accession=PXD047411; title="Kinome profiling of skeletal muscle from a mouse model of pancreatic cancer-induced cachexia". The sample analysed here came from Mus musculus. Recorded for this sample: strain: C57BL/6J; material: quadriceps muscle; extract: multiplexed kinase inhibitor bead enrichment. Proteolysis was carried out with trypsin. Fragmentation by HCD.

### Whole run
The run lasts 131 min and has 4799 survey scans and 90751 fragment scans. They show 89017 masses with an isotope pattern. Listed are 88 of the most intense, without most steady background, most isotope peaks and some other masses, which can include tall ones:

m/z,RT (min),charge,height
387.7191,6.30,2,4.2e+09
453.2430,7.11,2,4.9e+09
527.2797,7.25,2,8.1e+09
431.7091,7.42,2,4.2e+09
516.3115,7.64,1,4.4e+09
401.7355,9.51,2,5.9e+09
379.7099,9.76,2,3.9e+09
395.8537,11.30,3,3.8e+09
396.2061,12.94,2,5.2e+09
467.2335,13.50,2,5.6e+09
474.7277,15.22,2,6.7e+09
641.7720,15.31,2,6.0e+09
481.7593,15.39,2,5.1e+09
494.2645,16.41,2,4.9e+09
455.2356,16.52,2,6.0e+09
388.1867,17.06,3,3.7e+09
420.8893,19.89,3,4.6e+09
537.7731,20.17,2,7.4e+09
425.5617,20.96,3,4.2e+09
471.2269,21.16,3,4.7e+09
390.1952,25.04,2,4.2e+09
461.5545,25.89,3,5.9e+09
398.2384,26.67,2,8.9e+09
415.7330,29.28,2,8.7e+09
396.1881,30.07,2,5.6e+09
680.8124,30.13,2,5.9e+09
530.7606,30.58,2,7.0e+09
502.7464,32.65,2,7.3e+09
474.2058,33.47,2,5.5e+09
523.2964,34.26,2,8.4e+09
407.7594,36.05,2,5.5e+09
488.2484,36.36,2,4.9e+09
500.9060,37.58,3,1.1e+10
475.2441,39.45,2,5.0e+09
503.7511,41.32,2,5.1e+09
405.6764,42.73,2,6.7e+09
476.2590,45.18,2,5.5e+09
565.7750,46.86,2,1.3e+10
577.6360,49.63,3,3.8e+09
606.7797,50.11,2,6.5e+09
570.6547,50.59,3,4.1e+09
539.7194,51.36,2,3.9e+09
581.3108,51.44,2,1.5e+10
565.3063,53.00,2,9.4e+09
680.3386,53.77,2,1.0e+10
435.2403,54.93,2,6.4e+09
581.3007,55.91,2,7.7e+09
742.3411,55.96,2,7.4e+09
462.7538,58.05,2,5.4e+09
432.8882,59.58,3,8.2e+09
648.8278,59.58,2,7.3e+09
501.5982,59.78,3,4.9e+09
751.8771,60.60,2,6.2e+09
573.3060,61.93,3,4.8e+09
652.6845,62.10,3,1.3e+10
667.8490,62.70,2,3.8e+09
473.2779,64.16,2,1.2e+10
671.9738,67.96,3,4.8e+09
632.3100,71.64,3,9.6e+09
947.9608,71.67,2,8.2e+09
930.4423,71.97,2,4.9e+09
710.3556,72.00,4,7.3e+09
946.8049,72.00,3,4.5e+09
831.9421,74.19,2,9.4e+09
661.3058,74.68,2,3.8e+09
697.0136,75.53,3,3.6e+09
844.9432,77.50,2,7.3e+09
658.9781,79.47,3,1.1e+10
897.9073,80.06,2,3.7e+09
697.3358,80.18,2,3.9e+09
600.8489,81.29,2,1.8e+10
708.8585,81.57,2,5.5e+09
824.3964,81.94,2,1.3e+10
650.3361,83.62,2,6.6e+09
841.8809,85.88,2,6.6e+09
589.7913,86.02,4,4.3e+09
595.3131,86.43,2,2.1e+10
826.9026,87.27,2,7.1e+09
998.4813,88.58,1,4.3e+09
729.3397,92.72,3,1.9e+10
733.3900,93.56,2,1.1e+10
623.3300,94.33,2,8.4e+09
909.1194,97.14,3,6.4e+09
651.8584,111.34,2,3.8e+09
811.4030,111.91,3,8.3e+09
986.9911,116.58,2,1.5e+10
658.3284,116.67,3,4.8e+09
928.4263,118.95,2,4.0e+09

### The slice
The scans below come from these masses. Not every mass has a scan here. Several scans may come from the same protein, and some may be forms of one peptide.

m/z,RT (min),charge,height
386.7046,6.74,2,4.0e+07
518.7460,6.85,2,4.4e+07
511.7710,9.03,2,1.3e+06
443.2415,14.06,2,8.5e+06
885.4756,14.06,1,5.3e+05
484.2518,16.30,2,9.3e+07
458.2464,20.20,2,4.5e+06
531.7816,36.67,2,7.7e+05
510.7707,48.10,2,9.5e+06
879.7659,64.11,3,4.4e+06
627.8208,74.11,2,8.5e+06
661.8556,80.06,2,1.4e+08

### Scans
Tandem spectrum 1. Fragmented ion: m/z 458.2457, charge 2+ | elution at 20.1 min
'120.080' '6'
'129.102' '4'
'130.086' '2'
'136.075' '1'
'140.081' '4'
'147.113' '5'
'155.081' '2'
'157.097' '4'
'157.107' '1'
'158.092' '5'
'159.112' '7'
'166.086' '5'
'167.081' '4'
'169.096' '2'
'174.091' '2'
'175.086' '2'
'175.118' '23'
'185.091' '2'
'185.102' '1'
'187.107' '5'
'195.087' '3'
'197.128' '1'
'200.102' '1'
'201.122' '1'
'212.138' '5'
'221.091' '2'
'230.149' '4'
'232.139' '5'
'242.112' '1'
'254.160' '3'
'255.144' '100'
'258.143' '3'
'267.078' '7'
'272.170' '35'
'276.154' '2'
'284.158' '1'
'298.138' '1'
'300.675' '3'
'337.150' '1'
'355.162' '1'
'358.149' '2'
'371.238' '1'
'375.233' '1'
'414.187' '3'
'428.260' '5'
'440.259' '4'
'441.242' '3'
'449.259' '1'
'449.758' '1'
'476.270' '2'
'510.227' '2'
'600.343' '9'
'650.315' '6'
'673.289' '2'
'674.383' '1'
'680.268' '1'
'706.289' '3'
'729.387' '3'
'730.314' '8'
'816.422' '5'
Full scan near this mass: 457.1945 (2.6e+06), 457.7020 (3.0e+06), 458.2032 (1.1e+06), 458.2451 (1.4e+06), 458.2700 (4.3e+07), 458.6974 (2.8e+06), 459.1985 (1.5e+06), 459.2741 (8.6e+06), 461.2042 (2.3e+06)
Proposed peptide: VSEPQSIR
Probability: 98%
Close rivals: -
From: Titin (Ttn, A2ASS6)
Fragment assignments: 157.107 is y1-H2O; 158.092 is y1-NH3; 159.112 is a2; 169.096 is b2-H2O; 175.118 is y1; 187.107 is b2; 298.138 is b3-H2O; 300.675 is y5 2+; 375.233 is y3; 600.343 is y5; 729.387 is y6; 816.422 is y7

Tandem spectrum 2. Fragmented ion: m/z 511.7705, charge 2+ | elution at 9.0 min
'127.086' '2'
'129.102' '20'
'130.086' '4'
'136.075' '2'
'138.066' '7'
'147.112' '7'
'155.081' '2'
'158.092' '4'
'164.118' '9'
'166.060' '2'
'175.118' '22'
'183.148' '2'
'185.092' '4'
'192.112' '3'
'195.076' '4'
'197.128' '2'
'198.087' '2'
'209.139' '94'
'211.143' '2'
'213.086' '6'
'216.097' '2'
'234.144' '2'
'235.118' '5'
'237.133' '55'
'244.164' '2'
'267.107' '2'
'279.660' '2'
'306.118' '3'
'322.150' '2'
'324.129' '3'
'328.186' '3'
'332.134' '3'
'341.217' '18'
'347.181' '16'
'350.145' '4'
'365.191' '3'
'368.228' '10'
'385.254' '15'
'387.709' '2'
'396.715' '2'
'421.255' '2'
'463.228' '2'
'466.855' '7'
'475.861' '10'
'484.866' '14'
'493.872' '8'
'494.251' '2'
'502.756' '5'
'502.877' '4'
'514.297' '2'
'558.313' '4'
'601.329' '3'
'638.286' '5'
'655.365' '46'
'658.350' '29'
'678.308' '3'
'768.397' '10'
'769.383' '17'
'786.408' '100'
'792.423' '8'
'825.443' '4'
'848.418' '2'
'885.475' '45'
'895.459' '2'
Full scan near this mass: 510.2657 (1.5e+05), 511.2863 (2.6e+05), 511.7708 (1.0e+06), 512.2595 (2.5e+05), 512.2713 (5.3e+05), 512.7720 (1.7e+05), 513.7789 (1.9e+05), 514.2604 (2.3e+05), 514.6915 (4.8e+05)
Proposed peptide: HVQGSEPIR
Probability: 99%
Close rivals: -
From: Titin (Ttn, A2ASS6)
Fragment assignments: 158.092 is y1-NH3; 175.118 is y1; 183.148 is int. PI-CO; 209.139 is a2; 211.143 is int. PI; 237.133 is b2; 347.181 is b3-H2O; 365.191 is b3; 368.228 is y3-NH3; 385.254 is y3; 514.297 is y4; 601.329 is y5; 638.286 is b6; 658.350 is y6; 768.397 is y7-H2O; 769.383 is y7-NH3; 786.408 is y7; 848.418 is b8; 885.475 is y8

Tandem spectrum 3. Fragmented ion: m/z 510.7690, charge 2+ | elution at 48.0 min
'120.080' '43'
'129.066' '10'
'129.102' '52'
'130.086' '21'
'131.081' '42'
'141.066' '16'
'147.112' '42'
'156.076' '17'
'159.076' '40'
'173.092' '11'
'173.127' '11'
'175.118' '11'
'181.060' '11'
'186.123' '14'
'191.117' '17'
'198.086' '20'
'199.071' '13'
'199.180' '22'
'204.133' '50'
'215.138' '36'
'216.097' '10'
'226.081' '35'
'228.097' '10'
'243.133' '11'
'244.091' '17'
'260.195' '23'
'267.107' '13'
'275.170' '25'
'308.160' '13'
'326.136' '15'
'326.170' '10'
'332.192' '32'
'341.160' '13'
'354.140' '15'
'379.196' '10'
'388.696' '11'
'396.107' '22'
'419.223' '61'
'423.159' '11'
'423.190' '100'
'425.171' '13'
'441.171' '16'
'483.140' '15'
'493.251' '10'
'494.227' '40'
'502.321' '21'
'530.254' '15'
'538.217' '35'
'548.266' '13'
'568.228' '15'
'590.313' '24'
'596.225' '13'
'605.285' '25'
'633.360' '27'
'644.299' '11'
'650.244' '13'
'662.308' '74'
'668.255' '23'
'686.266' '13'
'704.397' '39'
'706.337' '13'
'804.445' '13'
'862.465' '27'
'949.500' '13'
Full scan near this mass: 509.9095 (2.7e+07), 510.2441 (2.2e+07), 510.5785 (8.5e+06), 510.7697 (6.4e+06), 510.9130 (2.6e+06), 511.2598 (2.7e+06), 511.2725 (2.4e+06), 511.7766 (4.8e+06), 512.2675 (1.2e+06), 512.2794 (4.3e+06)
Proposed peptide: ASGTAMLELK
Probability: 99%
Close rivals: -
From: Titin (Ttn, A2ASS6)
Fragment assignments: 129.102 is y1-H2O; 130.086 is y1-NH3; 131.081 is a2; 141.066 is b2-H2O; 147.112 is y1; 159.076 is b2; 198.086 is b3-H2O; 216.097 is b3; 260.195 is y2; 502.321 is y4; 633.360 is y5; 704.397 is y6; 862.465 is y8; 949.500 is y9

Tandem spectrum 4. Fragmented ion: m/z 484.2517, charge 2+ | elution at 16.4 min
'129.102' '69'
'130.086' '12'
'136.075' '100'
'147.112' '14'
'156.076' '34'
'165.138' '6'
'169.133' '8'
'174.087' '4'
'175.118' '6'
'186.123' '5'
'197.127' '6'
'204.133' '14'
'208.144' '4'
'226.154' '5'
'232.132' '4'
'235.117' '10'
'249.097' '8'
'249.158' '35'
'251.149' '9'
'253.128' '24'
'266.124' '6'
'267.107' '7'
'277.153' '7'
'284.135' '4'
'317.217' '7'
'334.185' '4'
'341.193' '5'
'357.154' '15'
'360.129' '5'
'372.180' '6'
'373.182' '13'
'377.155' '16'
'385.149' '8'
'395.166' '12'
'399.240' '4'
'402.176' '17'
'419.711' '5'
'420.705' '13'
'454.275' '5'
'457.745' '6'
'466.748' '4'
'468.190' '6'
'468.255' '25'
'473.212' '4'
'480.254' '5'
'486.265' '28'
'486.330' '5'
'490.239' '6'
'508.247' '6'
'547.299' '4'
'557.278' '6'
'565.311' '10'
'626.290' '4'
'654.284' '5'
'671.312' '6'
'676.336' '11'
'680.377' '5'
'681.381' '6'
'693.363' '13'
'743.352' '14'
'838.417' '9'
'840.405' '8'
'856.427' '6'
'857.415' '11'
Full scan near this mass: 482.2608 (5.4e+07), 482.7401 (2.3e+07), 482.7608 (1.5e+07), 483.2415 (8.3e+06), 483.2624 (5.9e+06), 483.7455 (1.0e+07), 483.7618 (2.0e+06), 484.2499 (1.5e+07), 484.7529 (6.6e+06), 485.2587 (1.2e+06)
Proposed peptide: none found

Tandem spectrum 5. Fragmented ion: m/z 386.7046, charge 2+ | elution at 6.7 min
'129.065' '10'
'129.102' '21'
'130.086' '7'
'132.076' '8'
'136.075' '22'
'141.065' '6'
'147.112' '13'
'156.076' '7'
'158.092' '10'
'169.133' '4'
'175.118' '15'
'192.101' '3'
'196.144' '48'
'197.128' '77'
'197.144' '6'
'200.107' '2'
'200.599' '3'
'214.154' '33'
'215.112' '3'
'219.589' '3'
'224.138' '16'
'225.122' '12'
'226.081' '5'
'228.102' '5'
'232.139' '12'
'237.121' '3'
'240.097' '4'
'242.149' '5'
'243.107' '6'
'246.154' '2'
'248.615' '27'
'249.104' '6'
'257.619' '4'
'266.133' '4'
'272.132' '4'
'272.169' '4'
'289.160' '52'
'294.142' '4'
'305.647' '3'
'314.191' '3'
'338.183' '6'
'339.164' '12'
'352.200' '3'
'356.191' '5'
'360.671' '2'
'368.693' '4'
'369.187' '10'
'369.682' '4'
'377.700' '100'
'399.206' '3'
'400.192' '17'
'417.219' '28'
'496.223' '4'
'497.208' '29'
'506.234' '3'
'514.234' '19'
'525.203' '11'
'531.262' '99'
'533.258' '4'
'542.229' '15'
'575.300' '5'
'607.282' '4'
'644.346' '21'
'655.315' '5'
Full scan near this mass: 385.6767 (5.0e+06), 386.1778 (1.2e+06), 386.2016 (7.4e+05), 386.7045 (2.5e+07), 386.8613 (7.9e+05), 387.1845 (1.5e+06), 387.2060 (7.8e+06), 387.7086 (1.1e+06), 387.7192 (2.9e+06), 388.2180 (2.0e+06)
Proposed peptide: QLNQGGR
Probability: 99%
Close rivals: -
From: Titin (Ttn, A2ASS6)
Fragment assignments: 158.092 is y1-NH3; 175.118 is y1; 200.599 is y4-NH3 2+; 214.154 is a2; 215.112 is y2-NH3; 224.138 is b2-H2O; 225.122 is b2-NH3; 232.139 is y2; 242.149 is b2; 243.107 is int. NQ; 257.619 is y5-NH3 2+; 266.133 is y5 2+; 272.132 is y3-NH3; 289.160 is y3; 338.183 is b3-H2O; 339.164 is b3-NH3; 356.191 is b3; 377.700 is prec-H2O 2+; 399.206 is y4-H2O; 400.192 is y4-NH3; 417.219 is y4; 514.234 is y5-NH3; 531.262 is y5; 644.346 is y6

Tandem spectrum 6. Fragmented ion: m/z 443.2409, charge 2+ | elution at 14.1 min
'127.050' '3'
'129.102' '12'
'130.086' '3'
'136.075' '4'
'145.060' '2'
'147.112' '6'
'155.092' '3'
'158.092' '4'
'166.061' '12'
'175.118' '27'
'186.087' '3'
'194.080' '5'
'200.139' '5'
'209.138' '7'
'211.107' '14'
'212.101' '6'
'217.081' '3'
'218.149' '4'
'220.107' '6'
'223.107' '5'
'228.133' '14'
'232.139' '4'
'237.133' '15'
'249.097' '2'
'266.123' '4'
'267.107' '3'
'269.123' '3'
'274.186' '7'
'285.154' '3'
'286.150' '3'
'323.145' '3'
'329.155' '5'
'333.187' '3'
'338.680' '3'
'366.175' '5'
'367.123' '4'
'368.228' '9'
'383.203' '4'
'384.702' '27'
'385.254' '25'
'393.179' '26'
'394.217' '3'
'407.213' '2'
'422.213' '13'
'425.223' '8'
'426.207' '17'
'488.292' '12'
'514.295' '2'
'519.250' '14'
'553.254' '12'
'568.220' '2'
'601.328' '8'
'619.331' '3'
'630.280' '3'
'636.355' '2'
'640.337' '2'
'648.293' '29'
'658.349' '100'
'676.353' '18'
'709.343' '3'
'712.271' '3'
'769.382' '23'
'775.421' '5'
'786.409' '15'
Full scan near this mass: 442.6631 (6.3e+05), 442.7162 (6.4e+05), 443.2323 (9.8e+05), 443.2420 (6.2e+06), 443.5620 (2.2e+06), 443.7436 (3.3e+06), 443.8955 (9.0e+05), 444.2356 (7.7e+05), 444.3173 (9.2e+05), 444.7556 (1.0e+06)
Compared with scan 2, the neutral mass is about 137.06 Da lighter. The peaks in common include scan 2's y1, y3, y4, y5, y6 and y7. Shifted by that mass: scan 2's b3 to 228.133 (b2 here).
Proposed peptide: VQGSEPIR
Probability: 99%
Close rivals: -
From: Titin (Ttn, A2ASS6)
Fragment assignments: 127.050 is int. GS-H2O; 145.060 is int. GS; 158.092 is y1-NH3; 175.118 is y1; 186.087 is int. QG; 200.139 is a2; 211.107 is b2-NH3; 217.081 is int. SE; 228.133 is b2; 285.154 is b3; 368.228 is y3-NH3; 384.702 is y7-H2O 2+; 385.254 is y3; 514.295 is y4; 601.328 is y5; 640.337 is y6-H2O; 658.349 is y6; 769.382 is y7-NH3; 786.409 is y7

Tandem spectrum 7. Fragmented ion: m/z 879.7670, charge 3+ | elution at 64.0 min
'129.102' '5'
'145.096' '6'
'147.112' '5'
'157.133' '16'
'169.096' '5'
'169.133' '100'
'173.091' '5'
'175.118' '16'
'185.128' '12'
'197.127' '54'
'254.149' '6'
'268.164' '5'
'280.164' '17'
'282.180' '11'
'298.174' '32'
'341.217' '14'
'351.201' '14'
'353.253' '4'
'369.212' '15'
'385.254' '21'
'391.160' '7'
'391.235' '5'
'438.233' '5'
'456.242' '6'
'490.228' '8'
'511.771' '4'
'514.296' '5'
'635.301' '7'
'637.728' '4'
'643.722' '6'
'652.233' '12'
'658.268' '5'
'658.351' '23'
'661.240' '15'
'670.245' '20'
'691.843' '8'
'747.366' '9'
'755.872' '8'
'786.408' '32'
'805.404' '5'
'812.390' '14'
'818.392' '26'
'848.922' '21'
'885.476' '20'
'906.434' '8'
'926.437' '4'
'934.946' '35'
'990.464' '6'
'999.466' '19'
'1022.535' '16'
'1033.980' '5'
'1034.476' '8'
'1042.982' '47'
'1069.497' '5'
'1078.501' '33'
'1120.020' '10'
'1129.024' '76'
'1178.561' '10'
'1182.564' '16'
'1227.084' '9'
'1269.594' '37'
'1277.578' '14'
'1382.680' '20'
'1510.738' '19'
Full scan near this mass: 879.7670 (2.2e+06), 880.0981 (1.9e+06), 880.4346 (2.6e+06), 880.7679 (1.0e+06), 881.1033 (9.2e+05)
Relative to scan 2, this peptide measures about 1614.75 Da heavier. Shared peaks include that scan's y1, y3, y4, y6, y7 and y8.
Proposed peptide: LAPVTASEGDSVQLSC[Carbamidomethyl]HVQGSEPIR
Probability: 99%
Close rivals: -
From: Titin (Ttn, A2ASS6)
Fragment assignments: 145.096 is int. TA-CO; 157.133 is a2; 169.096 is int. AP; 169.133 is int. PV-CO; 173.091 is int. TA; 175.118 is y1; 185.128 is b2; 197.127 is int. PV; 268.164 is int. APV; 280.164 is int. PVT-H2O; 282.180 is b3; 298.174 is int. PVT; 341.217 is int. VQL; 369.212 is int. APVT; 385.254 is y3; 456.242 is int. PVTAS; 511.771 is y9 2+; 514.296 is y4; 635.301 is y11 2+; 658.351 is y6; 691.843 is y12 2+; 747.366 is y13-NH3 2+; 755.872 is y13 2+; 786.408 is y7; 805.404 is y14 2+; 818.392 is y23 3+; 848.922 is y15 2+; 885.476 is y8; 906.434 is y16 2+; 926.437 is b18 2+; 934.946 is y17 2+; 999.466 is y18 2+; 1022.535 is y9; 1033.980 is y19-H2O 2+; 1034.476 is y19-NH3 2+; 1042.982 is y19 2+; 1069.497 is y20-H2O 2+; 1078.501 is y20 2+; 1120.020 is y21-H2O 2+; 1129.024 is y21 2+; 1178.561 is y22 2+; 1182.564 is y10; 1227.084 is y23 2+; 1269.594 is y11; 1382.680 is y12; 1510.738 is y13

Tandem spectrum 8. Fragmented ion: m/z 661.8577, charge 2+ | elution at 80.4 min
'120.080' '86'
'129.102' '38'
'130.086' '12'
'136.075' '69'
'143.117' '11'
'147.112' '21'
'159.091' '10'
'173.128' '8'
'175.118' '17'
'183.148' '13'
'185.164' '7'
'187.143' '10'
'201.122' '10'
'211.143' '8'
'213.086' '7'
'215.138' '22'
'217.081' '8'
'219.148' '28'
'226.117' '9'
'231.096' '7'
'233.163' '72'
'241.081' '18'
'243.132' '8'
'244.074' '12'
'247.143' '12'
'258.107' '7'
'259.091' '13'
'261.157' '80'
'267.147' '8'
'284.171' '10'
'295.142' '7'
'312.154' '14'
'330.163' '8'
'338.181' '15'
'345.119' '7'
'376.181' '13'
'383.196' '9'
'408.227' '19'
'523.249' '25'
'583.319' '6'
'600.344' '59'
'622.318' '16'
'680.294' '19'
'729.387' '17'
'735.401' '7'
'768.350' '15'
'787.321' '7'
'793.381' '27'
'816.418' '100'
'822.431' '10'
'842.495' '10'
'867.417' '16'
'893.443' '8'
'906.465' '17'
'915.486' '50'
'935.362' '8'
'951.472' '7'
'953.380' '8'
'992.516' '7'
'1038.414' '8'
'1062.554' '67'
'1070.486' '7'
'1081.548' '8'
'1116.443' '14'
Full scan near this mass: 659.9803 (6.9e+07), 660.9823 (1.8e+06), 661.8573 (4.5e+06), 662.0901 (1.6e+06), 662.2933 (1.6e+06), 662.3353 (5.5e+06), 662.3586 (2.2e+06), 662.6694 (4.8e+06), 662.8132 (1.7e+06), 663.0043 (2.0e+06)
Against scan 1, the neutral mass is about 407.22 Da heavier. Recurring here: scan 1's y1, y5, y6 and y7.
Proposed peptide: LFFVSEPQSIR
Probability: 99%
Close rivals: -
From: Titin (Ttn, A2ASS6)
Fragment assignments: 120.080 is immonium F; 173.128 is int. SI-CO; 175.118 is y1; 201.122 is int. SI; 217.081 is int. SE; 219.148 is int. FV-CO; 226.117 is int. PQ; 233.163 is a2; 247.143 is int. FV; 261.157 is b2; 267.147 is int. FF-CO; 295.142 is int. FF; 408.227 is b3; 583.319 is y5-NH3; 600.344 is y5; 729.387 is y6; 816.418 is y7; 915.486 is y8; 1062.554 is y9
Further peaks fit a co-eluting peptide: LEGDHQLLQESLVFDNK (3+), giving 147.112 is y1; 243.132 is b2; 376.181 is y3; 523.249 is y4; 622.318 is y5; 680.294 is b6; 735.401 is y6; 793.381 is b7; 822.431 is y7; 906.465 is b8; 951.472 is y8

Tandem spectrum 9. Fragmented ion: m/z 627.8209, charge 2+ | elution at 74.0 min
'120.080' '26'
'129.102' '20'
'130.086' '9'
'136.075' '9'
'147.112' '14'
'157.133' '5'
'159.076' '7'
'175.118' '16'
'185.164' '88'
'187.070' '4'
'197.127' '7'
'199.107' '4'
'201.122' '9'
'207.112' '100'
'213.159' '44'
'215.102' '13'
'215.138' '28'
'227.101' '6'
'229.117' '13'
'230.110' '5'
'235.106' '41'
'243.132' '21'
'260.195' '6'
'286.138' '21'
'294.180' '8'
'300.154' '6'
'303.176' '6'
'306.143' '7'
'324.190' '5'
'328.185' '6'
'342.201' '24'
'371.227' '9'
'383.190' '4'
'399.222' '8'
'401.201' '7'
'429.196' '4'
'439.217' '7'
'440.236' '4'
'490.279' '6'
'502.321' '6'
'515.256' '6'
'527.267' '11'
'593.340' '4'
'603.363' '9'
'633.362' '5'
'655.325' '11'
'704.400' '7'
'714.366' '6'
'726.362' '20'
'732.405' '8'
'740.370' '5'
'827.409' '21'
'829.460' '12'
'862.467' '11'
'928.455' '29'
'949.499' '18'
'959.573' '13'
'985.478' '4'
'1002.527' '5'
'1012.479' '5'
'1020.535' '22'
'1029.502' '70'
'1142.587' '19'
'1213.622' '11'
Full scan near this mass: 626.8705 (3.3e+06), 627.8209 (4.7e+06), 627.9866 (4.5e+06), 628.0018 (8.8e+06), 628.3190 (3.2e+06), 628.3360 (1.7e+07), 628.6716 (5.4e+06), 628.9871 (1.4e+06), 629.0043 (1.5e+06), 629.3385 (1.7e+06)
Against scan 3, the neutral mass is about 234.10 Da heavier. Shared peaks include scan 3's y1, y2, y4, y5, y6, y8 and y9.
Proposed peptide: SFASGTAMLELK
Probability: 99%
Close rivals: -
From: Titin (Ttn, A2ASS6)
Fragment assignments: 120.080 is immonium F; 129.102 is y1-H2O; 130.086 is y1-NH3; 147.112 is y1; 207.112 is a2; 230.110 is int. GTA; 235.106 is b2; 260.195 is y2; 306.143 is b3; 371.227 is y3-H2O; 502.321 is y4; 633.362 is y5; 704.400 is y6; 862.467 is y8; 949.499 is y9; 1002.527 is y10-H2O; 1020.535 is y10

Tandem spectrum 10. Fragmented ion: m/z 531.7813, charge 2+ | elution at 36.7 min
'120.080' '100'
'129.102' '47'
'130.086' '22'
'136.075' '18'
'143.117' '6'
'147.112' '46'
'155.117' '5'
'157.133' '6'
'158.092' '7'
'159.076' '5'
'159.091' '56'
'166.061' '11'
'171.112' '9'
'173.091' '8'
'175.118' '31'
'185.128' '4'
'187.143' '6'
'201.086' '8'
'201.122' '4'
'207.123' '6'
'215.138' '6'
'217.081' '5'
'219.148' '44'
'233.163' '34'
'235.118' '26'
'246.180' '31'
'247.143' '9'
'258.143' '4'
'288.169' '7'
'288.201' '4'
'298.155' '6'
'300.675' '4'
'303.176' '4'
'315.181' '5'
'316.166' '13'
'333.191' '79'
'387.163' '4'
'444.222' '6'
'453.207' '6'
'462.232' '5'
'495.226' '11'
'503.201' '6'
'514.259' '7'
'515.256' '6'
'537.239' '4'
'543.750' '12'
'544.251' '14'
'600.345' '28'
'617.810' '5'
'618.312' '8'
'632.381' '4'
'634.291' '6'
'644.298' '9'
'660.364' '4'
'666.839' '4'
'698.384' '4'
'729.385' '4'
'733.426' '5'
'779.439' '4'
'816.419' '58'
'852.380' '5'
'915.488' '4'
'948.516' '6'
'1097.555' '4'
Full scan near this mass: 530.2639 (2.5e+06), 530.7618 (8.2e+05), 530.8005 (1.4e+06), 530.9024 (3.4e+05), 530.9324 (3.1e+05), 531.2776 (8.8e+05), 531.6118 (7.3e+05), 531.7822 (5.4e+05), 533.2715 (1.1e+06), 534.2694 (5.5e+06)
Relative to scan 1, this peptide measures about 147.07 Da heavier. The peaks in common include scan 1's y1, y5, y5 2+, y6 and y7.
Proposed peptide: FVSEPQSIR
Probability: 99%
Close rivals: -
From: Titin (Ttn, A2ASS6)
Fragment assignments: 120.080 is immonium F; 158.092 is y1-NH3; 175.118 is y1; 219.148 is a2; 247.143 is b2; 288.201 is y2; 300.675 is y5 2+; 316.166 is b3-H2O; 600.345 is y5; 729.385 is y6; 816.419 is y7; 915.488 is y8

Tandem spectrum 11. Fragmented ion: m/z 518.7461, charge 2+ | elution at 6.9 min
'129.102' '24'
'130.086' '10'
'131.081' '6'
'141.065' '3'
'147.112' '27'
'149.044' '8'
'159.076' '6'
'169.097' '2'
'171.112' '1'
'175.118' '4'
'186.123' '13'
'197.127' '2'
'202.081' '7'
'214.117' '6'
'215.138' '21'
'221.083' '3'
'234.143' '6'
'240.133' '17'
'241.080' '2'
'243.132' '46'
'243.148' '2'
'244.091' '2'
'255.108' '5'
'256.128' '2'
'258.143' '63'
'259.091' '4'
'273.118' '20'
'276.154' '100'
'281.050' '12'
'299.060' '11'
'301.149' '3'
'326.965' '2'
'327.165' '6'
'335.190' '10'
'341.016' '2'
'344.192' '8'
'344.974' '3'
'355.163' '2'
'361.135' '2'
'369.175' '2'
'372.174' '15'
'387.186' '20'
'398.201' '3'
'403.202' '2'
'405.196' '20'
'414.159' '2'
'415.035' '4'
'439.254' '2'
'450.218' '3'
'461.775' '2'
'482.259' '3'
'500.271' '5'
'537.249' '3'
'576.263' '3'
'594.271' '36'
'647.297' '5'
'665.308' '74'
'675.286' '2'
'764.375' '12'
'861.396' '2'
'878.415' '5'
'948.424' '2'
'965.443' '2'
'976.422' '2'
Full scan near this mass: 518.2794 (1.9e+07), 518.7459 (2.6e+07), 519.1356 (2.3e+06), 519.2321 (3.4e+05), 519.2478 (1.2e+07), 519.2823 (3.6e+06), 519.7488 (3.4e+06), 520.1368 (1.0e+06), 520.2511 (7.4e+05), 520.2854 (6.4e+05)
Proposed peptide: ASNVAGSDTSK
Probability: 99%
Close rivals: -
From: Titin (Ttn, A2ASS6)
Fragment assignments: 129.102 is y1-H2O; 130.086 is y1-NH3; 131.081 is a2; 141.065 is b2-H2O; 147.112 is y1; 159.076 is b2; 234.143 is y2; 255.108 is b3-H2O; 273.118 is b3; 301.149 is int. SNV; 335.190 is y3; 355.163 is b4-NH3; 361.135 is int. GSDT; 450.218 is y4; 537.249 is y5; 576.263 is y6-H2O; 594.271 is y6; 647.297 is y7-H2O; 665.308 is y7; 764.375 is y8; 861.396 is y9-NH3; 878.415 is y9; 948.424 is y10-NH3; 965.443 is y10

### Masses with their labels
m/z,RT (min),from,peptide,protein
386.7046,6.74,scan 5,QLNQGGR,Ttn
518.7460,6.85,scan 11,ASNVAGSDTSK,Ttn
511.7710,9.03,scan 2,HVQGSEPIR,Ttn
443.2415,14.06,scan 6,VQGSEPIR,Ttn
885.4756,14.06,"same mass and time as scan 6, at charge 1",VQGSEPIR,Ttn
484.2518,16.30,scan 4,unknown,-
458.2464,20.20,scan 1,VSEPQSIR,Ttn
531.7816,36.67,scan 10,FVSEPQSIR,Ttn
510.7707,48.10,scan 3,ASGTAMLELK,Ttn
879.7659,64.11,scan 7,LAPVTASEGDSVQLSC[Carbamidomethyl]HVQGSEPIR,Ttn
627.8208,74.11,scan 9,SFASGTAMLELK,Ttn
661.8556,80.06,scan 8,LFFVSEPQSIR,Ttn

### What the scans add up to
- Scans 1, 2, 3, 5, 6, 7, 8, 9, 10 and 11: 10 peptides of Titin (Ttn, A2ASS6). These scans cover residues 9240-9264, 9283-9294, 9308-9318, 9342-9352 and 9382-9388 of its 35213 residues.